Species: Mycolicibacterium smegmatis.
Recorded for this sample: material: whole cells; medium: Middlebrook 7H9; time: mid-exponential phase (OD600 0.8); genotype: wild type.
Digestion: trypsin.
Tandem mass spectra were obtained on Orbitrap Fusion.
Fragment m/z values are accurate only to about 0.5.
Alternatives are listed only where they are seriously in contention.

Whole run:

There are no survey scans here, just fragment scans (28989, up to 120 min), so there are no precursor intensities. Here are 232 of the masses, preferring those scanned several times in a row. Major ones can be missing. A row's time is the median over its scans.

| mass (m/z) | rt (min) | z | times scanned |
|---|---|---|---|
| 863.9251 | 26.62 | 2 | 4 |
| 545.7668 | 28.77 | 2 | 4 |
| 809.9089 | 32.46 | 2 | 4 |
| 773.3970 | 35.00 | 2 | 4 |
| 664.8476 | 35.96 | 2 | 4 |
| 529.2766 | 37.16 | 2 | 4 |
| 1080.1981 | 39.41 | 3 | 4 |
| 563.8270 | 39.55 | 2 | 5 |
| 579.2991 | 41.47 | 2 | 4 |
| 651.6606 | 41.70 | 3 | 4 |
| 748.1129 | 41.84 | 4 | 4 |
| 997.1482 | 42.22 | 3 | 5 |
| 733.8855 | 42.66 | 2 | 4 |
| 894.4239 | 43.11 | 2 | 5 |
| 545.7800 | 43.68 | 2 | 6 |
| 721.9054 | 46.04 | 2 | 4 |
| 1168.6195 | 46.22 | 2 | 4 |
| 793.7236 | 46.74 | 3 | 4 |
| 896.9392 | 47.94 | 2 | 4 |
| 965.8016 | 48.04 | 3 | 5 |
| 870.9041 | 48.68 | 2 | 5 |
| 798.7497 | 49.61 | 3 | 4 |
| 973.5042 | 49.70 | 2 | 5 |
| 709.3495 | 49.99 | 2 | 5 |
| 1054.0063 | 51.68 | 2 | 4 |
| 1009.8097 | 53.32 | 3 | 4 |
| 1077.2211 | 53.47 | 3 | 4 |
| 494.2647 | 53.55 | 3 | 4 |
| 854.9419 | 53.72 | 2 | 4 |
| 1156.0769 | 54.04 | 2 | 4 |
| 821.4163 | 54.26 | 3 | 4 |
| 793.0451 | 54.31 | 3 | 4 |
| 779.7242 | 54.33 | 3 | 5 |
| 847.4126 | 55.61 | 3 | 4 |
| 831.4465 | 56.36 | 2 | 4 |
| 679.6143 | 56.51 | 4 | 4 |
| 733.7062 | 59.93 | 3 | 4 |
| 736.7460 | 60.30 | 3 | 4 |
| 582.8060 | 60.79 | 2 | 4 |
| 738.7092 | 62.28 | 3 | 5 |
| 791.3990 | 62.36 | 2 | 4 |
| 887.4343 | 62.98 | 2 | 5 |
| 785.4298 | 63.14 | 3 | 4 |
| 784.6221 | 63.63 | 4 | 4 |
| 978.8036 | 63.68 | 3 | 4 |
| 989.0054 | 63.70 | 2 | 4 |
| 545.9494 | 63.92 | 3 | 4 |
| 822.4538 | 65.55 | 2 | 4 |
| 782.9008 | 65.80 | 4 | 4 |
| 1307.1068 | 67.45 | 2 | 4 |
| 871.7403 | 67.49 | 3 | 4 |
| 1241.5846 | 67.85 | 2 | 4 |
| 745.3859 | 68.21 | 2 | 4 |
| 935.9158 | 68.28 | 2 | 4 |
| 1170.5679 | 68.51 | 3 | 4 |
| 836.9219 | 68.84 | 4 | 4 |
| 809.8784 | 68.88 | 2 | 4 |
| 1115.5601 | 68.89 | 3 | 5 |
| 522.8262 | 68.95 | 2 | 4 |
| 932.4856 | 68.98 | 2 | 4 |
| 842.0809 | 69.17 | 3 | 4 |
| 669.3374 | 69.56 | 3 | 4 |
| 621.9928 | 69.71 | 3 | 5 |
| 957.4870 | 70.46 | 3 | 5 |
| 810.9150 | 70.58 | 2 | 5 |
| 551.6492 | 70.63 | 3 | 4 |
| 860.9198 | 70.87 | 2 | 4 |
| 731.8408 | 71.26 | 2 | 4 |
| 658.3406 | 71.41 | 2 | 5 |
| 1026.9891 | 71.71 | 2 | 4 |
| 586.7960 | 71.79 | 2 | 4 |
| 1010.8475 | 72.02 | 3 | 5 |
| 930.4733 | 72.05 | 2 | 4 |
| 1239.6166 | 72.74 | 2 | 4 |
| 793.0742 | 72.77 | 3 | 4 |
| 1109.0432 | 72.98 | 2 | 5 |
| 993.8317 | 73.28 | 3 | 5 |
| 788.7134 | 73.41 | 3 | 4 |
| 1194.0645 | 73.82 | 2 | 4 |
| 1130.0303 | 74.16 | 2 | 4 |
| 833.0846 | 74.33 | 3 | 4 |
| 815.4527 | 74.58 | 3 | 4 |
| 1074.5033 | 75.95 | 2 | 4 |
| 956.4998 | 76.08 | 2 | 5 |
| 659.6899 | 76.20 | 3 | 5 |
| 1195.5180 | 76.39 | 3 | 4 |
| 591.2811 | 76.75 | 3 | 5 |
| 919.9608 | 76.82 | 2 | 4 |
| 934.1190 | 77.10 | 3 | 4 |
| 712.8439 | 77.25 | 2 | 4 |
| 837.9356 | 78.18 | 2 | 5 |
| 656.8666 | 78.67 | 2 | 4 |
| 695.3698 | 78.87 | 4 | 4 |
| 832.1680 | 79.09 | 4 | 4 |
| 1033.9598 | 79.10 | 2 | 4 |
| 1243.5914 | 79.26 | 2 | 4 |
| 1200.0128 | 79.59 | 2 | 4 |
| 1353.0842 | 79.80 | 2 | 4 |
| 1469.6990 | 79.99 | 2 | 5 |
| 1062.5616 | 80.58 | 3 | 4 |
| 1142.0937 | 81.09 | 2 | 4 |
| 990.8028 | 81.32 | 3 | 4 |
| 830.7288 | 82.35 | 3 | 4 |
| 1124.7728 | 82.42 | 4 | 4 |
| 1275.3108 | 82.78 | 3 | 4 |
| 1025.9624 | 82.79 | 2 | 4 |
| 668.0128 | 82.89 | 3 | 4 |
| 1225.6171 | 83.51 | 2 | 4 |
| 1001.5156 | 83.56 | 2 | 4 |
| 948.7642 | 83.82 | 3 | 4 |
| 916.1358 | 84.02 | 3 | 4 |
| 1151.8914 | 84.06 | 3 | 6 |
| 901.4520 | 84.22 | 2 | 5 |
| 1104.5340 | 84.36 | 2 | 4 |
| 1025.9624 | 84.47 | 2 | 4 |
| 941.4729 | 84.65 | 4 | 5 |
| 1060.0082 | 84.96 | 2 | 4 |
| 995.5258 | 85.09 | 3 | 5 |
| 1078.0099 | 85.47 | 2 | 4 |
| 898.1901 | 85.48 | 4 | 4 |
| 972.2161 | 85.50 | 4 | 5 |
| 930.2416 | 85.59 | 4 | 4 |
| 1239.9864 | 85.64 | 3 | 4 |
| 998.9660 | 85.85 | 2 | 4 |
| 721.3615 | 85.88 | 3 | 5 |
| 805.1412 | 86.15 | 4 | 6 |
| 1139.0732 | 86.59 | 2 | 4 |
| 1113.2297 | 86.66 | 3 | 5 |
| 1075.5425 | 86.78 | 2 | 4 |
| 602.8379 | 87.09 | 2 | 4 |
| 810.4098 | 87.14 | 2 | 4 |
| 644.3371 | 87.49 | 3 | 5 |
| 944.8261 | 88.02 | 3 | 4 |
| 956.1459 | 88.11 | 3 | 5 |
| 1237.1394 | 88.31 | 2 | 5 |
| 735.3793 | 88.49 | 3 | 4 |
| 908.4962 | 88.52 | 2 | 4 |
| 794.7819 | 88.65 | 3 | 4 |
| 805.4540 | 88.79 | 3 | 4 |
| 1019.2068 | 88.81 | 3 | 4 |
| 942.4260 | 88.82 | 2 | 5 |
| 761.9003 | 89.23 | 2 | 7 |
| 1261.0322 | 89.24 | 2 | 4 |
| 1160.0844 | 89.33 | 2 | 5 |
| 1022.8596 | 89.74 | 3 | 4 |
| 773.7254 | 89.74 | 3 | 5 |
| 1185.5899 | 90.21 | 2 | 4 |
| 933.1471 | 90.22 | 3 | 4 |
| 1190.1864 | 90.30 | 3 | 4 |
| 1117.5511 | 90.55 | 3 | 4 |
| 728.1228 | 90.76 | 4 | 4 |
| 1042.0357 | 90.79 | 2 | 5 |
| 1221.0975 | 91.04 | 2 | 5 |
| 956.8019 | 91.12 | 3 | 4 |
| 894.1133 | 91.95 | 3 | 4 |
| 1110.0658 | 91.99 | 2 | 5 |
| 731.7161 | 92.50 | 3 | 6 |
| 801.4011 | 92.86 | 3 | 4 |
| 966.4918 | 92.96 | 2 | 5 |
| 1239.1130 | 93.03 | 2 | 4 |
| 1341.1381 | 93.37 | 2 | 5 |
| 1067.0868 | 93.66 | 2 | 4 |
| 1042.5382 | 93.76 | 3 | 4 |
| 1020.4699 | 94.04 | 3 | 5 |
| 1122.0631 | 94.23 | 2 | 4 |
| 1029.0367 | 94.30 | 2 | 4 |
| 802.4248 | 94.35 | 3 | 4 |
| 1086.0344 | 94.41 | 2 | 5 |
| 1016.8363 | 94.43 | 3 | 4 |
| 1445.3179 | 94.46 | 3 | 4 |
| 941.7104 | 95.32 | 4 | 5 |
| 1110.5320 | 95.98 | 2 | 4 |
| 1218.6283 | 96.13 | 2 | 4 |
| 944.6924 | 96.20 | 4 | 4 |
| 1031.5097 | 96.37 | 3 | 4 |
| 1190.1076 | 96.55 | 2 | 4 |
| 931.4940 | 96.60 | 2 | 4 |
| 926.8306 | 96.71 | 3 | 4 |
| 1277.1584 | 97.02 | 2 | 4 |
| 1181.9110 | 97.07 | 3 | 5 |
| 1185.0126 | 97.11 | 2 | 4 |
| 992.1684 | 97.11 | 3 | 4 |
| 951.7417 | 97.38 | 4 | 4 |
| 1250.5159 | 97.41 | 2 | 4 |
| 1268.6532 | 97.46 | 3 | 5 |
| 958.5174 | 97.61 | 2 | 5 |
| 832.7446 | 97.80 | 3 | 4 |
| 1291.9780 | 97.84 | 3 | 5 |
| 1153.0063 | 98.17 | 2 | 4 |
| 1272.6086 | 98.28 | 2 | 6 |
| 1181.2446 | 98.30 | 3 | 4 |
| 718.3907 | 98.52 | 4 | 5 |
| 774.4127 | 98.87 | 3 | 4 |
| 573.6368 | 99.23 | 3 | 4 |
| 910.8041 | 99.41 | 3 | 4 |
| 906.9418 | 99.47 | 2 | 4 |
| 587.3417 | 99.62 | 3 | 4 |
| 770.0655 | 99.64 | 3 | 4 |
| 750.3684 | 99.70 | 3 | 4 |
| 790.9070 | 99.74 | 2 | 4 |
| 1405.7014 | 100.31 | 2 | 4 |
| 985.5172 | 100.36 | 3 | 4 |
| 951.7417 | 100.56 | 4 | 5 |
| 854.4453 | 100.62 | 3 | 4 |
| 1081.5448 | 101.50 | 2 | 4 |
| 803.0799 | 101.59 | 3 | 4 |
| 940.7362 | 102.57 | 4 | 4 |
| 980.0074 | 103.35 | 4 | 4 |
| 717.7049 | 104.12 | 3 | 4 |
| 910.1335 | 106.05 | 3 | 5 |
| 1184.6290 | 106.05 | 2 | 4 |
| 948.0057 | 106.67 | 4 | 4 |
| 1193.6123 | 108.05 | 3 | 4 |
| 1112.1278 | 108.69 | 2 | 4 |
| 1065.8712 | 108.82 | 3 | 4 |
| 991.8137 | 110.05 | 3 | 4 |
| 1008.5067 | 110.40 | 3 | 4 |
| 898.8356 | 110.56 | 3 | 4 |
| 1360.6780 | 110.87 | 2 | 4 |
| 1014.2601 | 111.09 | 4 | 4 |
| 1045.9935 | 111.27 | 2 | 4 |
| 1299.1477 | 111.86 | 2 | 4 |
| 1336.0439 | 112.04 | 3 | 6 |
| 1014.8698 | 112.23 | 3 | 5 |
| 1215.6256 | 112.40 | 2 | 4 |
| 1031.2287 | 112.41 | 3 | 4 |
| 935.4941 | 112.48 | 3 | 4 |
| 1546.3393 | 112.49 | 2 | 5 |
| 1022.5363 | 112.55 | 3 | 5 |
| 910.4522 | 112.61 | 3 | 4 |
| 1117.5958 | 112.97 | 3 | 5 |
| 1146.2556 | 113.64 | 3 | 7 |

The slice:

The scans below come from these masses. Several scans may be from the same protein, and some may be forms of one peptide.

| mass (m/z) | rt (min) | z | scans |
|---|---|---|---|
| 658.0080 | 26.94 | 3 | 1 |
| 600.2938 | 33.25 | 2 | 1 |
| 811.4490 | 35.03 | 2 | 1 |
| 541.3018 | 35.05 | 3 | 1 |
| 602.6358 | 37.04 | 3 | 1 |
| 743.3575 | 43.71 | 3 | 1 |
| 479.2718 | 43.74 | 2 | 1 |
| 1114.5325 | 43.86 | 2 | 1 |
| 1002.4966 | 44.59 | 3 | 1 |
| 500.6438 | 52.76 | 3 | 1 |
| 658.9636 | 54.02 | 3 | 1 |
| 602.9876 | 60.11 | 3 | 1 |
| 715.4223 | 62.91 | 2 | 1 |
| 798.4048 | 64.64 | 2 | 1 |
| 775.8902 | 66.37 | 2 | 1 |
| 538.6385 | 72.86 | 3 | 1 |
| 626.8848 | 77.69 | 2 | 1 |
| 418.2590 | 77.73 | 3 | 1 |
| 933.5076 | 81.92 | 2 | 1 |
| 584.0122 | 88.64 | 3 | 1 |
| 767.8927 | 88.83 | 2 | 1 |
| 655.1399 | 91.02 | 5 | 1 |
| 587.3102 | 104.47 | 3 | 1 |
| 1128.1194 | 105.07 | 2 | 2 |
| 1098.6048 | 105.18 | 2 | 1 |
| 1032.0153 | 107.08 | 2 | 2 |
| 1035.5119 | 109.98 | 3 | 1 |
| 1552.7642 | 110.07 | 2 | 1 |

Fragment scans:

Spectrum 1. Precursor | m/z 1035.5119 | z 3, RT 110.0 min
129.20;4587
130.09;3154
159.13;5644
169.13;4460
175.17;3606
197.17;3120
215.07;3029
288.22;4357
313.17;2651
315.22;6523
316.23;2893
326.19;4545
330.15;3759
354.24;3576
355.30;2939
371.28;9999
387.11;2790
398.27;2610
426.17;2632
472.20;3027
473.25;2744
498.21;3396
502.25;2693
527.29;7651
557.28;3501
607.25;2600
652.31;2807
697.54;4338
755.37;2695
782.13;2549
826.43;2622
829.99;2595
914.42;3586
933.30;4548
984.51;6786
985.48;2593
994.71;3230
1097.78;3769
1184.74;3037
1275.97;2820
Peak identities: y1 175.17 | y3 371.28 | y5 527.29 | y7 697.54 | y8 826.43 | y10 984.51 | y11 1097.78 | y12 1184.74 | b9 933.30 | b5-18 398.27 | imm W 159.13 | y10 M+1 985.48
Call: AADTGDDWTPTGFPVEFLSLGTEGIGVPVR (0.90)
From: ATP/GTP-binding site motif A (MSMEI_4606, I7G5W6)

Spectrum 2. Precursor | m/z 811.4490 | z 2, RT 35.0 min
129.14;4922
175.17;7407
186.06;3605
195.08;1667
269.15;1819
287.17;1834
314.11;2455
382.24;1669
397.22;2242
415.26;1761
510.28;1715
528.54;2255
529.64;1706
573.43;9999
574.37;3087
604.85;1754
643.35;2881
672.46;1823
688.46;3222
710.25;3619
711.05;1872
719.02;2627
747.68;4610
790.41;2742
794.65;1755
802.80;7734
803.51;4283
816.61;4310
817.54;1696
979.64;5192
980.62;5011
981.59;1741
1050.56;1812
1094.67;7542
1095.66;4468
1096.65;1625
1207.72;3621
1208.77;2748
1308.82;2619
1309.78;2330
Peak identities: y1 175.17 | y5 573.43 | y6 688.46 | y7 816.61 | y8 979.64 | y9 1094.67 | y10 1207.72 | y11 1308.82 | y12(2+) 719.02 | y13(2+) 747.68 | b2 186.06 | b3 314.11 | b4 415.26 | b5 528.54 | b6 643.35 | b4-18 397.22 | b5-18 510.28 | prec-18(2+) 802.80 | y5 M+1 574.37 | y7 M+1 817.54 | y9 M+1 1095.66 | y10 M+1 1208.77 | y11 M+1 1309.78
Call: KGQTIDYKDTALLR (0.99)
From: Small ribosomal subunit protein bS18B (rpsR2, A0R7F7)

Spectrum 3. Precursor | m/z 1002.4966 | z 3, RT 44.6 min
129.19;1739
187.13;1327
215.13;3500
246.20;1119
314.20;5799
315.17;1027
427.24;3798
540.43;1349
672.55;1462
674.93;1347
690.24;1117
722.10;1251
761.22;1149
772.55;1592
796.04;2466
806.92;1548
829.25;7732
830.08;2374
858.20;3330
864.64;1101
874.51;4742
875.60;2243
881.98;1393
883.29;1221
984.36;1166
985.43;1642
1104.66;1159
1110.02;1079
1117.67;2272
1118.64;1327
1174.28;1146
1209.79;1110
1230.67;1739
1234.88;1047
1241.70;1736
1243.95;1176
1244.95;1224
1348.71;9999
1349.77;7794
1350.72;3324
Peak identities: y2 246.20 | y9(2+) 427.24 | y13 1241.70 | y16(2+) 796.04 | b7 761.22 | b8 874.51 | b10 1104.66 | b16(2+) 883.29 | b22(2+) 1174.28 | b23(2+) 1209.79 | b23(3+) 806.92 | b24(2+) 1244.95 | a1 or y1-18 129.19 | b6 or y14(2+) 690.24 | b8 M+1 875.60
Call: RPESYGALTEPVDPDHPYGAGHAATAVVK (0.90)
From: Hydrolase, carbon-nitrogen family protein (MSMEG_0443, A0QPL8)

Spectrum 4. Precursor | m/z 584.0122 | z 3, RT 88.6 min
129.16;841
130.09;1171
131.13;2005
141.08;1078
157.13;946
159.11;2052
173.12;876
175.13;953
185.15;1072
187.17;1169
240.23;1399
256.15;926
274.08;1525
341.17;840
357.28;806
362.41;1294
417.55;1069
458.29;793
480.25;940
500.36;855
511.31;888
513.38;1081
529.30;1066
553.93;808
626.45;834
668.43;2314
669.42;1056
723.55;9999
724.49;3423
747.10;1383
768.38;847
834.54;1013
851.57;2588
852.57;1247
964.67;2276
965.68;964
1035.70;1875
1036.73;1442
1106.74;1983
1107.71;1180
Peak identities: y4 513.38 | y5 626.45 | y6 723.55 | y6(2+) 362.41 | y7 851.57 | y8 964.67 | y9 1035.70 | y10 1106.74 | y14(2+) 747.10 | b2 159.11 | y1-18 129.16 | y1-17 130.09 | y7-17 834.54 | b2-18 141.08 | b3-18 240.23 | b9-18 768.38 | a2 131.13 | y10(2+) or b12-18(2+) 553.93 | y6 M+1 724.49 | y7 M+1 852.57 | y8 M+1 965.68 | y9 M+1 1036.73 | y10 M+1 1107.71
Call: GTVGDTLAALQPLLRPK (0.99)
From: Pyruvate dehydrogenase [ubiquinone] (poxB, A0QUP4)

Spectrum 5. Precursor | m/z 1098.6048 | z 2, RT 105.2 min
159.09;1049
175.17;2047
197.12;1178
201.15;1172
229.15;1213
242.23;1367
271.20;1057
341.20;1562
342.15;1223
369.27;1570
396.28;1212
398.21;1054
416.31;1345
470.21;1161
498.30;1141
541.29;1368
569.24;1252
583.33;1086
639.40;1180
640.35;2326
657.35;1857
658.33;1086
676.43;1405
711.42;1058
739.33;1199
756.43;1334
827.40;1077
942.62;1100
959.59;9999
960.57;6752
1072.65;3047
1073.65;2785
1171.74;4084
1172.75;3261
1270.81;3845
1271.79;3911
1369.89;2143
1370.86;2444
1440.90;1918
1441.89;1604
Peak identities: y1 175.17 | y3 416.31 | y5 676.43 | y8 959.59 | y9 1072.65 | y10 1171.74 | y11 1270.81 | y12 1369.89 | y13 1440.90 | b3 242.23 | b7 657.35 | b8 756.43 | b9 827.40 | y3-18 398.21 | y8-17 942.62 | b6-17 583.33 | b7-18 639.40 | b7-17 640.35 | b8-17 739.33 | y8 M+1 960.57 | y10 M+1 1172.75 | y13 M+1 1441.89
Call: AAVEDNGVAVVVIPGEIFLQR (0.99)
From: Pyruvate dehydrogenase [ubiquinone] (poxB, A0QUP4)

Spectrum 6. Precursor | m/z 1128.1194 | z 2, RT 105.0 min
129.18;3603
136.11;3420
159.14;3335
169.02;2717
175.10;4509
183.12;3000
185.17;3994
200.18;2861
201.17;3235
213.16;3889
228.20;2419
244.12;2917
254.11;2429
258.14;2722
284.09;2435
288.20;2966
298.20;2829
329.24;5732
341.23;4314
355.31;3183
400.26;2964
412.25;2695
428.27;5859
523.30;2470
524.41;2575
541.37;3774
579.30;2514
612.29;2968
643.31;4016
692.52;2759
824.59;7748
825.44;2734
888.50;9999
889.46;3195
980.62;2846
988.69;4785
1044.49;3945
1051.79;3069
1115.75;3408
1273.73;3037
Peak identities: y5 579.30 | y6 692.52 | y8 888.50 | y10 1044.49 | y11 1115.75 | y13 1273.73 | b2 201.17 | b3 329.24 | b4 428.27 | b5 541.37 | b6 612.29 | y1-18 129.18 | y2-18 228.20 | b2-18 183.12 | b5-18 523.30 | b5-17 524.41 | a4 400.26 | y8 M+1 889.46
Call: SLQVLAEQLSAAGVPVLM(ox)ADVK (0.99)
From: ATP/GTP-binding site motif A (MSMEI_4606, I7G5W6)

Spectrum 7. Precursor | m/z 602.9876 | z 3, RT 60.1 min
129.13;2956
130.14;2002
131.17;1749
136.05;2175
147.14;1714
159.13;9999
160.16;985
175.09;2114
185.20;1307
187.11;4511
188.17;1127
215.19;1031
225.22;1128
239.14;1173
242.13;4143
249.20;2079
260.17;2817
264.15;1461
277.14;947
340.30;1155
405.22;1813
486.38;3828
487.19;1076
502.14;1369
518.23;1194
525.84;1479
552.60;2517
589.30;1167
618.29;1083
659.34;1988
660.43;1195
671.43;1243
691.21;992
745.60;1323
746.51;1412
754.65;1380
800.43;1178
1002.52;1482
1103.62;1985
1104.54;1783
Peak identities: y1 147.14 | y2 260.17 | y4 486.38 | y6 671.43 | y7 800.43 | y9 1002.52 | y9(2+) 502.14 | y10 1103.62 | y10(2+) 552.60 | y13(2+) 754.65 | b2 187.11 | y1-18 129.13 | y2-18 242.13 | y13-18(2+) 745.60 | a2 159.13 | imm Y 136.05 | y4 M+1 487.19
Call: SVIQYLTSDEGKPELK (0.99)
From: ATP/GTP-binding site motif A (MSMEI_4606, I7G5W6)

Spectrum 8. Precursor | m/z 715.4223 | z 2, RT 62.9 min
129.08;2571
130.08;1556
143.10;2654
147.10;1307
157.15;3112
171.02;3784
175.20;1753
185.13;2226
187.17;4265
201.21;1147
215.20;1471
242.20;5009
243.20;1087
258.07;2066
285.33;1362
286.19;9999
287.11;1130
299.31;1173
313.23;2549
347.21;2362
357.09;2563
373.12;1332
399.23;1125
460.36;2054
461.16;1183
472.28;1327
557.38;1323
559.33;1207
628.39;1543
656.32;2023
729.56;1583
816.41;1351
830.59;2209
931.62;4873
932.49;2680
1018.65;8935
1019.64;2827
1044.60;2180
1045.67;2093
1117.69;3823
Peak identities: y1 175.20 | y5 557.38 | y6 628.39 | y7 729.56 | y8 830.59 | y9 931.62 | y10 1018.65 | y11 1117.69 | y11(2+) 559.33 | b2 185.13 | b3 242.20 | b4 313.23 | a2 157.15 | a4 285.33 | y9 M+1 932.49 | y10 M+1 1019.64
Call: ALGAVSTTTAGVILR (0.99)
From: ATP/GTP-binding site motif A (MSMEI_4606, I7G5W6)

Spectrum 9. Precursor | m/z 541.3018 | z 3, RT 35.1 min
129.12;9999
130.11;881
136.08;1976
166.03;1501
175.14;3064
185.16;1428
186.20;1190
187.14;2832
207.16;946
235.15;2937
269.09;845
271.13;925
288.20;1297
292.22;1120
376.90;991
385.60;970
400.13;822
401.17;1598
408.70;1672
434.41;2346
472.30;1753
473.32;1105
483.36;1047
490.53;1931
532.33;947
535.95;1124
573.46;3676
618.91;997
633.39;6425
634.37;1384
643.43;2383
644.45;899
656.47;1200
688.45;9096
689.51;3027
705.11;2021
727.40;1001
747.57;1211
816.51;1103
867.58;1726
Same neutral mass as scan 2, at another charge and at about the same time. Recurring here: scan 2's b6, y1, y5, y6, y7 and y13(2+).
Peak identities: y1 175.14 | y2 288.20 | y4 472.30 | y5 573.46 | y6 688.45 | y7 816.51 | y7(2+) 408.70 | y8(2+) 490.53 | y13(2+) 747.57 | b6 643.43 | imm Y 136.08 | b6 M+1 644.45 | y6 M+1 689.51
Call: KGQTIDYKDTALLR (0.99)
From: Small ribosomal subunit protein bS18B (rpsR2, A0R7F7)

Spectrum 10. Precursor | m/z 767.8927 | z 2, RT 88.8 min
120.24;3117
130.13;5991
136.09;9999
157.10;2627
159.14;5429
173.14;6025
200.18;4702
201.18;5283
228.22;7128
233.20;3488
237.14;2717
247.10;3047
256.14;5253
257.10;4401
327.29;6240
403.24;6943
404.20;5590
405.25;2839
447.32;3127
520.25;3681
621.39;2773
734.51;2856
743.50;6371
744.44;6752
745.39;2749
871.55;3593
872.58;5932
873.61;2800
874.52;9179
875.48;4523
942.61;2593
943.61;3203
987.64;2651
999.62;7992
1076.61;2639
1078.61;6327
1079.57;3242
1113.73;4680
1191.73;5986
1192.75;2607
Peak identities: y10 874.52 | y11 987.64 | b2 201.18 | y2-18 200.18 | a2 173.14 | y5 or b4 447.32 | y10 M+1 875.48
Call: SLMDTIGADAISAAAK (0.90)
From: ATP/GTP-binding site motif A (MSMEI_4606, I7G5W6)

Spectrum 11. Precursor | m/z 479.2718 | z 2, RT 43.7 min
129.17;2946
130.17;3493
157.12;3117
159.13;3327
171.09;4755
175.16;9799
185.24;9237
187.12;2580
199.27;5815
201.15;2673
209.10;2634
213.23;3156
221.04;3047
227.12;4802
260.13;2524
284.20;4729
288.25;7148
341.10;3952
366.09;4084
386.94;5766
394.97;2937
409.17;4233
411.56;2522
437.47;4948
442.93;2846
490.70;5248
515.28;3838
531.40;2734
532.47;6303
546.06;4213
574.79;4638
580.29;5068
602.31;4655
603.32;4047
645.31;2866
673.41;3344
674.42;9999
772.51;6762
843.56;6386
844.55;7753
Peak identities: y1 175.16 | y2 288.25 | y4 532.47 | y5 603.32 | y6 674.42 | y8 844.55 | b2 171.09 | b3 284.20 | y1-18 157.12
Call: LGLAAEDIR (0.99)
From: L-carnitine dehydratase/bile acid-inducible protein F (MSMEG_1992, A0QTW8)

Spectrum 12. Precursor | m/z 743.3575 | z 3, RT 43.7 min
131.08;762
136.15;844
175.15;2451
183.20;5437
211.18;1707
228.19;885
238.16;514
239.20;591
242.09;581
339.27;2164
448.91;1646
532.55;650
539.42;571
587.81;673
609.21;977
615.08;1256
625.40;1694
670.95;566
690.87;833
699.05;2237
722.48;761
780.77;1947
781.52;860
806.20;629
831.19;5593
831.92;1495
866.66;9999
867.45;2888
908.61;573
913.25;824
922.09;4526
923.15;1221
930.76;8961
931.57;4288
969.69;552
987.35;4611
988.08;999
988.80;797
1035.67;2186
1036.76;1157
Peak identities: y1 175.15 | y5 625.40 | y7(2+) 448.91 | y12(2+) 699.05 | y13(2+) 780.77 | y14(2+) 831.19 | y15(2+) 866.66 | y16(2+) 930.76 | y17(2+) 987.35 | y18(2+) 1035.67 | y18(3+) 690.87 | b12(2+) 609.21 | y6-18 722.48 | b3-18 238.16 | a2 131.08 | a3 228.19 | imm Y 136.15
Call: ASPLQATYGQTVDRDSAYER (0.99)
From: ATP/GTP-binding site motif A (MSMEI_4606, I7G5W6)

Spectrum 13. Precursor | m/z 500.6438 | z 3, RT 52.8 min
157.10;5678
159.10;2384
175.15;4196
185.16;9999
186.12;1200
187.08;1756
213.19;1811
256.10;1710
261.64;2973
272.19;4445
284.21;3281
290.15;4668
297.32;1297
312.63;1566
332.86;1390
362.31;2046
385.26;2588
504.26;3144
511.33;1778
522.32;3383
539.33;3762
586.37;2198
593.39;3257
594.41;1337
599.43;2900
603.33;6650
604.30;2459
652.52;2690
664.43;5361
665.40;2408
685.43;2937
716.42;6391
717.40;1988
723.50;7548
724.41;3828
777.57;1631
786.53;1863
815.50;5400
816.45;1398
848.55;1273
Peak identities: y1 175.15 | y2 272.19 | y3 385.26 | y4 522.32 | y4(2+) 261.64 | y5 593.39 | y5(2+) 297.32 | y6 664.43 | y6(2+) 332.86 | y7 777.57 | y8 848.55 | b5 539.33 | b6 652.52 | b7 723.50 | b7(2+) 362.31 | y1-18 157.10 | y4-18 504.26 | a5 511.33 | y5 M+1 594.41 | y6 M+1 665.40 | b7 M+1 724.41
Call: SRVPVLAIAAHIPR (0.99)
From: Pyruvate dehydrogenase [ubiquinone] (poxB, A0QUP4)

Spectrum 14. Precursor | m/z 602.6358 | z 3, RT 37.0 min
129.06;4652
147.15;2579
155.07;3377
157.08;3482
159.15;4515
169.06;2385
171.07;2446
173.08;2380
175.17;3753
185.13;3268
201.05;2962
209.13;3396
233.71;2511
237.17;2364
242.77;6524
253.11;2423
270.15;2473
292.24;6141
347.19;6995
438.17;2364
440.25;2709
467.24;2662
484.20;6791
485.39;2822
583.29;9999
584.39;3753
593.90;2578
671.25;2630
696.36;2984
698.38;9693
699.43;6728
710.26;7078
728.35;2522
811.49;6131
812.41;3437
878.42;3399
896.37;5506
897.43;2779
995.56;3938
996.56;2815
Peak identities: y1 175.17 | y3 347.19 | y4 484.20 | y4(2+) 242.77 | y5 583.29 | y5(2+) 292.24 | y6 698.38 | y7 811.49 | b2 201.05 | b6 671.25 | b7 728.35 | b9 896.37 | b10 995.56 | y1-18 157.08 | y4-17 467.24 | b7-18 710.26 | a2 173.08 | y4 M+1 485.39 | y5 M+1 584.39 | y7 M+1 812.41 | b9 M+1 897.43 | b10 M+1 996.56
Call: EAFAHDGPAVIDVHTAR (0.99)
From: Pyruvate dehydrogenase [ubiquinone] (poxB, A0QUP4)

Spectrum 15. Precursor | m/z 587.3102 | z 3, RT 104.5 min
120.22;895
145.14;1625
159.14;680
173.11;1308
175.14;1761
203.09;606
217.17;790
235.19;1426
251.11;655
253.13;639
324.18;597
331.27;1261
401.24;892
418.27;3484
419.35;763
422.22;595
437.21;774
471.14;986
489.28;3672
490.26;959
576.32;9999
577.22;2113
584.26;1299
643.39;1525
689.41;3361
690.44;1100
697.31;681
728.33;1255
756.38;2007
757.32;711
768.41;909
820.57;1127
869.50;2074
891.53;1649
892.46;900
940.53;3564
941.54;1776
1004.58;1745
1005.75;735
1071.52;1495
Peak identities: y1 175.14 | y3 331.27 | y4 418.27 | y5 489.28 | y6 576.32 | y7 689.41 | y8 820.57 | y9 891.53 | y10 1004.58 | b2 173.11 | b6 643.39 | b7 756.38 | b8 869.50 | b9 940.53 | b9(2+) 471.14 | b10 1071.52 | y4-17 401.24 | y9-18(2+) 437.21 | a2 145.14 | a7 728.33 | imm F 120.22 | y4 M+1 419.35 | y5 M+1 490.26 | y6 M+1 577.22 | y7 M+1 690.44 | b7 M+1 757.32 | y9 M+1 892.46 | b9 M+1 941.54 | y10 M+1 1005.75
Call: ATFADHIIAMLSASGVR (0.99)
From: Pyruvate dehydrogenase [ubiquinone] (poxB, A0QUP4)

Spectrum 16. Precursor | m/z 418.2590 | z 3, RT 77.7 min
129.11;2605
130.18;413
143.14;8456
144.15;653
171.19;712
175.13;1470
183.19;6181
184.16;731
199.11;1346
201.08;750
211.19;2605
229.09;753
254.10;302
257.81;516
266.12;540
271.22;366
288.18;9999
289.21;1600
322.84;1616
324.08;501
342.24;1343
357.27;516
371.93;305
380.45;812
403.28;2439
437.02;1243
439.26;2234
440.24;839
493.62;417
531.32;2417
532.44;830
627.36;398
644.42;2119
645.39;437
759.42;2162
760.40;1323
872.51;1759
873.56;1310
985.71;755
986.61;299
Peak identities: y1 175.13 | y2 288.18 | y3 403.28 | y4 531.32 | y4(2+) 266.12 | y5 644.42 | y5(2+) 322.84 | y6 759.42 | y6(2+) 380.45 | y7 872.51 | y7(2+) 437.02 | y8 985.71 | b2 171.19 | y2-17 271.22 | y5-17 627.36 | a2 143.14 | y4 M+1 532.44 | y5 M+1 645.39 | y6 M+1 760.40 | y8 M+1 986.61
Call: GLPLLDIKDLR (0.99)
From: ATP/GTP-binding site motif A (MSMEI_4606, I7G5W6)

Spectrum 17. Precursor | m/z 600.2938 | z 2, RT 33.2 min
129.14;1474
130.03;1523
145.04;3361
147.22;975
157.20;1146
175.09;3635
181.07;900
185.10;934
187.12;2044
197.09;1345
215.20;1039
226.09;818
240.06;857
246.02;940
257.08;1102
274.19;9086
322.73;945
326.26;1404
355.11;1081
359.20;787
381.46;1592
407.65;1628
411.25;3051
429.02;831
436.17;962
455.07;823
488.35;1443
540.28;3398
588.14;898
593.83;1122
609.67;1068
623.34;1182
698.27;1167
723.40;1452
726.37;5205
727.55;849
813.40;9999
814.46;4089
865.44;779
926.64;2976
Peak identities: y1 175.09 | y2 274.19 | y3 411.25 | y4 540.28 | y5 726.37 | y6 813.40 | b2 145.04 | y1-18 157.20 | a3 246.02 | a4 359.20 | y2-17 or b3-17 257.08 | y5 M+1 727.55 | y6 M+1 814.46
Call: SGEISWEHVR (0.99)
From: Pyruvate dehydrogenase [ubiquinone] (poxB, A0QUP4)

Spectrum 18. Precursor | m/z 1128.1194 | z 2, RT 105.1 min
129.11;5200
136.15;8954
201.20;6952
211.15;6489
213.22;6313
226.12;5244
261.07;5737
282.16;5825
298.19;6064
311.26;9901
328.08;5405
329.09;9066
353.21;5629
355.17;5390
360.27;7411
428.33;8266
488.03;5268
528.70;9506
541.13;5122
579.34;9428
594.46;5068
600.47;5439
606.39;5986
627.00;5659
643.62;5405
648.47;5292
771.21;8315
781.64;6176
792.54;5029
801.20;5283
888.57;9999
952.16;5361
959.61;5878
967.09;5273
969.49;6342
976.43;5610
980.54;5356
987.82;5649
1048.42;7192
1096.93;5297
Same precursor as scan 6 and at about the same time. Recurring here: scan 6's b2, b4, y5 and y8.
Peak identities: y5 579.34 | y8 888.57 | b2 201.20 | b4 428.33 | b3-18 311.26 | b6-18 594.46
Call: SLQVLAEQLSAAGVPVLM(ox)ADVK (0.90)
From: ATP/GTP-binding site motif A (MSMEI_4606, I7G5W6)

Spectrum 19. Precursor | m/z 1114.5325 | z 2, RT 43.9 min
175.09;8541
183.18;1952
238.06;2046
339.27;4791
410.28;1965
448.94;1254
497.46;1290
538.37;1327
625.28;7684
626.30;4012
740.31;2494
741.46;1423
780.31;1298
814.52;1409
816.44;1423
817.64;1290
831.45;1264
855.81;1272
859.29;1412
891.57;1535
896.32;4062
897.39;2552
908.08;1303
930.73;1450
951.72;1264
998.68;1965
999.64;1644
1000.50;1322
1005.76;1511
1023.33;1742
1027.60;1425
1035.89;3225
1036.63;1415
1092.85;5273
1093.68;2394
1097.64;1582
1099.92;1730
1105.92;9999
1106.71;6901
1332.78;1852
Same neutral mass as scan 12, in a different charge state and at about the same time. Recurring here: scan 12's y1, y5, y13(2+), y16(2+) and y18(2+).
Peak identities: y1 175.09 | y4 538.37 | y5 625.28 | y6 740.31 | y7 896.32 | y13(2+) 780.31 | y16(2+) 930.73 | y18(2+) 1035.89 | b19(2+) 1027.60 | b3-18 238.06 | b8-18 814.52 | prec-18(2+) 1105.92 | y5 M+1 626.30 | y6 M+1 741.46 | y7 M+1 897.39
Call: ASPLQATYGQTVDRDSAYER (0.90)
From: ATP/GTP-binding site motif A (MSMEI_4606, I7G5W6)

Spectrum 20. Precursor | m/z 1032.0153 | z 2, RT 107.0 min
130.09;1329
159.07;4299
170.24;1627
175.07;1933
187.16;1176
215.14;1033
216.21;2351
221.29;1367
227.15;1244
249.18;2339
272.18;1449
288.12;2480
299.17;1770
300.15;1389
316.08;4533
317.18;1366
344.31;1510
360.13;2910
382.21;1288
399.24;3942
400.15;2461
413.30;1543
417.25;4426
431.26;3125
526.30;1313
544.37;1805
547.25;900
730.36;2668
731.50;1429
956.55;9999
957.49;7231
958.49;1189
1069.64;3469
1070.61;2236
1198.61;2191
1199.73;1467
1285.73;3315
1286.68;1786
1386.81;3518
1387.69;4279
Peak identities: y1 175.07 | y3 360.13 | y4 431.26 | y5 544.37 | y6 730.36 | y8 956.55 | y9 1069.64 | y10 1198.61 | y11 1285.73 | y12 1386.81 | b2 316.08 | b3 417.25 | y2-17 272.18 | y4-18 413.30 | y5-18 526.30 | b2-17 299.17 | b3-18 399.24 | b4-17 547.25 | a2 288.12 | y6 M+1 731.50 | y8 M+1 957.49 | y9 M+1 1070.61 | y10 M+1 1199.73 | y11 M+1 1286.68
Call: WETFLTSELPEWLAANR (0.99)
From: Diacylglycerol acyltransferase/mycolyltransferase Ag85B (fbpB, A0QU51)

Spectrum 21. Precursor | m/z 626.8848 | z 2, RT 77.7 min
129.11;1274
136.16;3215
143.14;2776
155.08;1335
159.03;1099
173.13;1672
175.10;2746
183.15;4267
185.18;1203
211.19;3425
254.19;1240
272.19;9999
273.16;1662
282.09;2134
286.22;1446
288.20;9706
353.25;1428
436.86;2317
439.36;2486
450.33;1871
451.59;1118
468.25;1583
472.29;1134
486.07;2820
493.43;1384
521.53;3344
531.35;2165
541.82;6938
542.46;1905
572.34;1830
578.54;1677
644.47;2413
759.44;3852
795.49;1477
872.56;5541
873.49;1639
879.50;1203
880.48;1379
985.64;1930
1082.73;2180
The same neutral mass as scan 16, at another charge and at about the same time. The peaks in common include scan 16's y1, y2, y4, y5, y6, y7, y7(2+) and y8.
Peak identities: y1 175.10 | y2 288.20 | y4 531.35 | y5 644.47 | y6 759.44 | y7 872.56 | y7(2+) 436.86 | y8 985.64 | y8(2+) 493.43 | y9 1082.73 | y9(2+) 541.82 | a2 143.14 | a4 353.25 | y7 M+1 873.49
Call: GLPLLDIKDLR (0.99)
From: ATP/GTP-binding site motif A (MSMEI_4606, I7G5W6)

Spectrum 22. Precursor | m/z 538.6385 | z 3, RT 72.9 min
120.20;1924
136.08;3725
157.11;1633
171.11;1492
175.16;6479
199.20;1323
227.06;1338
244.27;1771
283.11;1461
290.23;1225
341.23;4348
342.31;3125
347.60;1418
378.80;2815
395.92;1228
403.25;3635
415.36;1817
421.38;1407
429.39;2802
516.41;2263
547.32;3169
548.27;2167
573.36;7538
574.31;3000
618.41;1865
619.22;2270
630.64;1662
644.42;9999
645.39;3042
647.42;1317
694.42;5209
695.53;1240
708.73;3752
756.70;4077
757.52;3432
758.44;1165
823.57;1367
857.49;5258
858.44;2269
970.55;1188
Peak identities: y1 175.16 | y2 290.23 | y3 403.25 | y4 516.41 | y5 573.36 | y6 644.42 | y12(2+) 708.73 | y13(2+) 756.70 | b2 199.20 | b5(2+) 283.11 | b6 694.42 | b7 857.49 | b7(2+) 429.39 | b8 970.55 | y1-18 157.11 | b5-18 547.32 | a2 171.11 | imm Y 136.08 | y5 M+1 574.31 | y6 M+1 645.39 | b6 M+1 695.53 | b7 M+1 858.44
Call: TPIRPEYLAGLIDR (0.99)
From: Pyruvate dehydrogenase [ubiquinone] (poxB, A0QUP4)

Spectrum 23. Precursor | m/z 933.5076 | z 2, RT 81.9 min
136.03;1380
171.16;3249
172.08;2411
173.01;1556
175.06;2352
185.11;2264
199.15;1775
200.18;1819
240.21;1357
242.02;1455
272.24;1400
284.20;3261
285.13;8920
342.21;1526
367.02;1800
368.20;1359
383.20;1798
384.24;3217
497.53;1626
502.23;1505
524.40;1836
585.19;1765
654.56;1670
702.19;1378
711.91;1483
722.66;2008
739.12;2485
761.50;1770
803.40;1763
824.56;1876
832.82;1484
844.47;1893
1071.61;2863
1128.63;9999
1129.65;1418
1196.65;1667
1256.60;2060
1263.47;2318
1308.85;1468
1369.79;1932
Peak identities: y1 175.06 | y10 1071.61 | y11 1128.63 | y12 1256.60 | y13 1369.79 | b2 172.08 | b3 285.13 | b4 384.24 | y2-18 272.24 | y8-17 844.47 | y11 M+1 1129.65
Call: GNIVILQGPLGQSGELDR (0.90)
From: D-threitol-binding protein (thpA, A0QYB5)

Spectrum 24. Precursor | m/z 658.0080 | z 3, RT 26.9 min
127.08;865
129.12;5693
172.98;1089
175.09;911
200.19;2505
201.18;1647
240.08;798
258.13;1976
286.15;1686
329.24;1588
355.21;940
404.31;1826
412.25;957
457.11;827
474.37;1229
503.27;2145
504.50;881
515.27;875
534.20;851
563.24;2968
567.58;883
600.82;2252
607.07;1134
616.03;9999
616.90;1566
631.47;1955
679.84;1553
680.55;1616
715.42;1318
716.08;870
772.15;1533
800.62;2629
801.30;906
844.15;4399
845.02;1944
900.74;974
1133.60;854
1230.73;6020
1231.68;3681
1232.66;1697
Peak identities: y1 175.09 | y3 404.31 | y4 503.27 | y5 631.47 | y8(2+) 474.37 | y10 1133.60 | y10(2+) 567.58 | y11 1230.73 | y11(2+) 616.03 | y12(2+) 679.84 | y13(2+) 715.42 | y14(2+) 772.15 | y15(2+) 800.62 | y15(3+) 534.20 | y16(2+) 844.15 | y16(3+) 563.24 | y17(2+) 900.74 | b2 172.98 | b3 286.15 | y11-18(2+) 607.07 | b4-18 355.21 | b5-18 412.25 | a3 258.13 | y14(3+) or a6 515.27 | y11 M+1 1231.68
Call: GDLSGLAKPGESNDKVTQR (0.99)
From: ATP/GTP-binding site motif A (MSMEI_4606, I7G5W6)

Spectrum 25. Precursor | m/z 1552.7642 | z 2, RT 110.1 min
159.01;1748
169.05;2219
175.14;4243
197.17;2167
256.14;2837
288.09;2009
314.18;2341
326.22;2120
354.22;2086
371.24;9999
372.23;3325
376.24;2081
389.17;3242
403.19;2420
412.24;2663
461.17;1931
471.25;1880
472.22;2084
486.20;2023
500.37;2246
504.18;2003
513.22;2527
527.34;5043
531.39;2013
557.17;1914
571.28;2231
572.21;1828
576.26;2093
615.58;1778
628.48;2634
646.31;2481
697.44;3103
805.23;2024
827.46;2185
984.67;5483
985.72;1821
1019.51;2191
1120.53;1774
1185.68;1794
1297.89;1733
Same neutral mass as scan 1, in a different charge state and at about the same time. Shared peaks include that scan's y1, y3, y5, y7 and y10.
Peak identities: y1 175.14 | y3 371.24 | y5 527.34 | y7 697.44 | y10 984.67 | y13 1297.89 | b6 531.39 | b7 646.31 | y2-18 256.14 | y3-17 354.22 | b6-18 513.22 | imm W 159.01 | y3 M+1 372.23 | y10 M+1 985.72
Call: AADTGDDWTPTGFPVEFLSLGTEGIGVPVR (0.90)
From: ATP/GTP-binding site motif A (MSMEI_4606, I7G5W6)

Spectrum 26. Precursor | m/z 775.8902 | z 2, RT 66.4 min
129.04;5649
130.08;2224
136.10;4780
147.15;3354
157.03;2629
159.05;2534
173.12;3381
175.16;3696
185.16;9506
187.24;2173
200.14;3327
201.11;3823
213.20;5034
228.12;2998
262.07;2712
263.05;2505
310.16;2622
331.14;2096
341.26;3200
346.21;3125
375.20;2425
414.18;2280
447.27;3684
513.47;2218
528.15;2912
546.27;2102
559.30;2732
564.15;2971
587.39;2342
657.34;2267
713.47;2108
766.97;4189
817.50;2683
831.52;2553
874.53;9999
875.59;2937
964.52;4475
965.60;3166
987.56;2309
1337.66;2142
Compared with scan 10, this peptide measures about 16.00 Da heavier. Recurring here: that scan's b2, y10 and y11.
Peak identities: y1 147.15 | y5 447.27 | y9 817.50 | y10 874.53 | y11 987.56 | b2 201.11 | b5 564.15 | y1-18 129.04 | y2-18 200.14 | b3-17 331.14 | b5-18 546.27 | a2 173.12 | prec-18(2+) 766.97 | y10 M+1 875.59
Call: SLM(ox)DTIGADAISAAAK (0.90)
From: ATP/GTP-binding site motif A (MSMEI_4606, I7G5W6)

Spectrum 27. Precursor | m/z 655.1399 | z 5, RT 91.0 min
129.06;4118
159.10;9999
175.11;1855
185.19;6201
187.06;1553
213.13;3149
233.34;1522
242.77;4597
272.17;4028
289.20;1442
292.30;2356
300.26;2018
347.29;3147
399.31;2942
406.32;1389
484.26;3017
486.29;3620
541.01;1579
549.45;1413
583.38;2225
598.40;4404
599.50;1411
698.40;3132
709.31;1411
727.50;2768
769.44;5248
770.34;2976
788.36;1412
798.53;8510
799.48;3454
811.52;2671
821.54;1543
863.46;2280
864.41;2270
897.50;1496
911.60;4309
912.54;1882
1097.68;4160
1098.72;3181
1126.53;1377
Compared with scan 14, the neutral mass is about 1465.78 Da heavier. Recurring here: that scan's y1, y3, y4, y4(2+), y6 and y7.
Peak identities: y1 175.11 | y3 347.29 | y4 484.26 | y4(2+) 242.77 | y6 698.40 | y7 811.52 | y7(2+) 406.32 | b4 486.29 | b7 769.44 | b10 1126.53 | b14(2+) 798.53 | b20(2+) 1097.68 | b22(3+) 788.36 | a1 or b2(2+) 129.06 | b5(2+) or y5(2+) 292.30 | y5 or b5 583.38 | y25(3+) or b25(3+) 897.50 | b7 M+1 770.34
Call: RVTEPADLEDVLKEAFAHDGPAVIDVHTAR (0.90)
From: Pyruvate dehydrogenase [ubiquinone] (poxB, A0QUP4)

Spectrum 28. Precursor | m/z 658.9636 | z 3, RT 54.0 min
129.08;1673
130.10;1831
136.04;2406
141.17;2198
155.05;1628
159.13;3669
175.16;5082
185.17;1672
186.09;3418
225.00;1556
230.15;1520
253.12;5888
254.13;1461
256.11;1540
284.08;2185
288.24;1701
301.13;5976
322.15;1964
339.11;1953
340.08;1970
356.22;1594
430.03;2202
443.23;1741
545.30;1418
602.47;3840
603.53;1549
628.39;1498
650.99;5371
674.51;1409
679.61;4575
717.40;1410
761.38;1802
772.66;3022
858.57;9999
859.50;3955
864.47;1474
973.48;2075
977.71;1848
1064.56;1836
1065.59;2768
Peak identities: y1 175.16 | y6 761.38 | y7 858.57 | y7(2+) 430.03 | y8 973.48 | y10(2+) 602.47 | y11(2+) 650.99 | y12(2+) 679.61 | y13(2+) 772.66 | b2 186.09 | b3 301.13 | b3-17 284.08 | imm W 159.13 | y7 M+1 859.50
Call: ANDMWGPTEDPNSAWKR (0.99)
From: Diacylglycerol acyltransferase/mycolyltransferase Ag85B (fbpB, A0QU51)

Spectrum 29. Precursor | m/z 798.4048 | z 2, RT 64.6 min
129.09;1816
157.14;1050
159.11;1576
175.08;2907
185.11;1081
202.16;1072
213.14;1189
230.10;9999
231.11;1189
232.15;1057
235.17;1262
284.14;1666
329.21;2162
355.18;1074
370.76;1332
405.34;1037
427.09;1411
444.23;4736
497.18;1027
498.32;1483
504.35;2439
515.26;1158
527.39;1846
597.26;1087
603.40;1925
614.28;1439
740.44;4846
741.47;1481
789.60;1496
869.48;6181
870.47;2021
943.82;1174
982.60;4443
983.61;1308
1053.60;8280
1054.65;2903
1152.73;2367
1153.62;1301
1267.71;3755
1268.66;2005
Peak identities: y1 175.08 | y3 405.34 | y4 504.35 | y5 603.40 | y6 740.44 | y7 869.48 | y8 982.60 | y9 1053.60 | y9(2+) 527.39 | y10 1152.73 | y11 1267.71 | b2 230.10 | b3 329.21 | b4 444.23 | b6 614.28 | y1-18 157.14 | b2-17 213.14 | b4-17 427.09 | b6-17 597.26 | a2 202.16 | a5 515.26 | prec-18(2+) 789.60 | y6 M+1 741.47 | y7 M+1 870.47 | y8 M+1 983.61 | y9 M+1 1054.65 | y10 M+1 1153.62 | y11 M+1 1268.66
Call: DNVDVAIEHVVTER (0.99)
From: D-threitol-binding protein (thpA, A0QYB5) (or a close relative)

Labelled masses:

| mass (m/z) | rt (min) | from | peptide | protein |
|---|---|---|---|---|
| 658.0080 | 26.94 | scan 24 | GDLSGLAKPGESNDKVTQR | ATP/GTP-binding site motif A (I7G5W6) |
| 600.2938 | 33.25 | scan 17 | SGEISWEHVR | poxB |
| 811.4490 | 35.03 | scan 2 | KGQTIDYKDTALLR | rpsR2 |
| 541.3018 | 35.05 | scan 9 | KGQTIDYKDTALLR | rpsR2 |
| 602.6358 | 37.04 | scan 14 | EAFAHDGPAVIDVHTAR | poxB |
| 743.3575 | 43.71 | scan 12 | ASPLQATYGQTVDRDSAYER | ATP/GTP-binding site motif A (I7G5W6) |
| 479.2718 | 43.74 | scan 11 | LGLAAEDIR | L-carnitine dehydratase/bile acid-inducible protein F (A0QTW8) |
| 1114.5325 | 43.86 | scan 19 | ASPLQATYGQTVDRDSAYER | ATP/GTP-binding site motif A (I7G5W6) |
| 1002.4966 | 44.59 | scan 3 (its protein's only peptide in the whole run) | RPESYGALTEPVDPDHPYGAGHAATAVVK | Hydrolase, carbon-nitrogen family protein (A0QPL8) (rests on one peptide) |
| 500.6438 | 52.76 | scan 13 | SRVPVLAIAAHIPR | poxB |
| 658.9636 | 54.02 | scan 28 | ANDMWGPTEDPNSAWKR | fbpB |
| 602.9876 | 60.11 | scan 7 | SVIQYLTSDEGKPELK | ATP/GTP-binding site motif A (I7G5W6) |
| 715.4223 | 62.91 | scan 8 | ALGAVSTTTAGVILR | ATP/GTP-binding site motif A (I7G5W6) |
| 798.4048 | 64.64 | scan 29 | DNVDVAIEHVVTER | thpA (or a close relative) |
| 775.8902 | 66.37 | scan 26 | SLM(ox)DTIGADAISAAAK | ATP/GTP-binding site motif A (I7G5W6) |
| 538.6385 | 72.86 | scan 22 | TPIRPEYLAGLIDR | poxB |
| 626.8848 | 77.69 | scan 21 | GLPLLDIKDLR | ATP/GTP-binding site motif A (I7G5W6) |
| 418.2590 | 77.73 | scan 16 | GLPLLDIKDLR | ATP/GTP-binding site motif A (I7G5W6) |
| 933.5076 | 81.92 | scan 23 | GNIVILQGPLGQSGELDR | thpA |
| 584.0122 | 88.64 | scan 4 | GTVGDTLAALQPLLRPK | poxB |
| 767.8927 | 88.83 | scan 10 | SLMDTIGADAISAAAK | ATP/GTP-binding site motif A (I7G5W6) |
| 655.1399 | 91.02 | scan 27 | RVTEPADLEDVLKEAFAHDGPAVIDVHTAR | poxB |
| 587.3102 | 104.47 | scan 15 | ATFADHIIAMLSASGVR | poxB |
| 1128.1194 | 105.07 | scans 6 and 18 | SLQVLAEQLSAAGVPVLM(ox)ADVK | ATP/GTP-binding site motif A (I7G5W6) |
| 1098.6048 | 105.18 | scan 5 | AAVEDNGVAVVVIPGEIFLQR | poxB |
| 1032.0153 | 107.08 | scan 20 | WETFLTSELPEWLAANR | fbpB |
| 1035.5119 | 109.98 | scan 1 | AADTGDDWTPTGFPVEFLSLGTEGIGVPVR | ATP/GTP-binding site motif A (I7G5W6) |
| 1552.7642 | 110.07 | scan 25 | AADTGDDWTPTGFPVEFLSLGTEGIGVPVR | ATP/GTP-binding site motif A (I7G5W6) |

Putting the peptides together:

- Scans 1, 6, 7, 8, 10, 12, 16, 18, 19, 21, 24, 25 and 26: 8 peptides of ATP/GTP-binding site motif A (MSMEI_4606, I7G5W6). These scans cover residues 151-221, 257-298 and 498-533 of its 609 residues.
- Scans 4, 5, 13, 14, 15, 17, 22 and 27: 8 peptides of Pyruvate dehydrogenase [ubiquinone] (poxB, A0QUP4). These scans cover residues 2-18, 38-47, 90-103, 146-166, 308-324, 355-368 and 500-529 of its 576 residues.
- Scans 20 and 28: 2 peptides of Diacylglycerol acyltransferase/mycolyltransferase Ag85B (fbpB, A0QU51). These scans cover residues 137-153 and 216-232 of its 325 residues.
- Scans 23 and 29: 2 peptides of D-threitol-binding protein (thpA, A0QYB5). These scans cover residues 156-173 and 305-318 of its 349 residues. 1 of the peptides could also come from a close relative.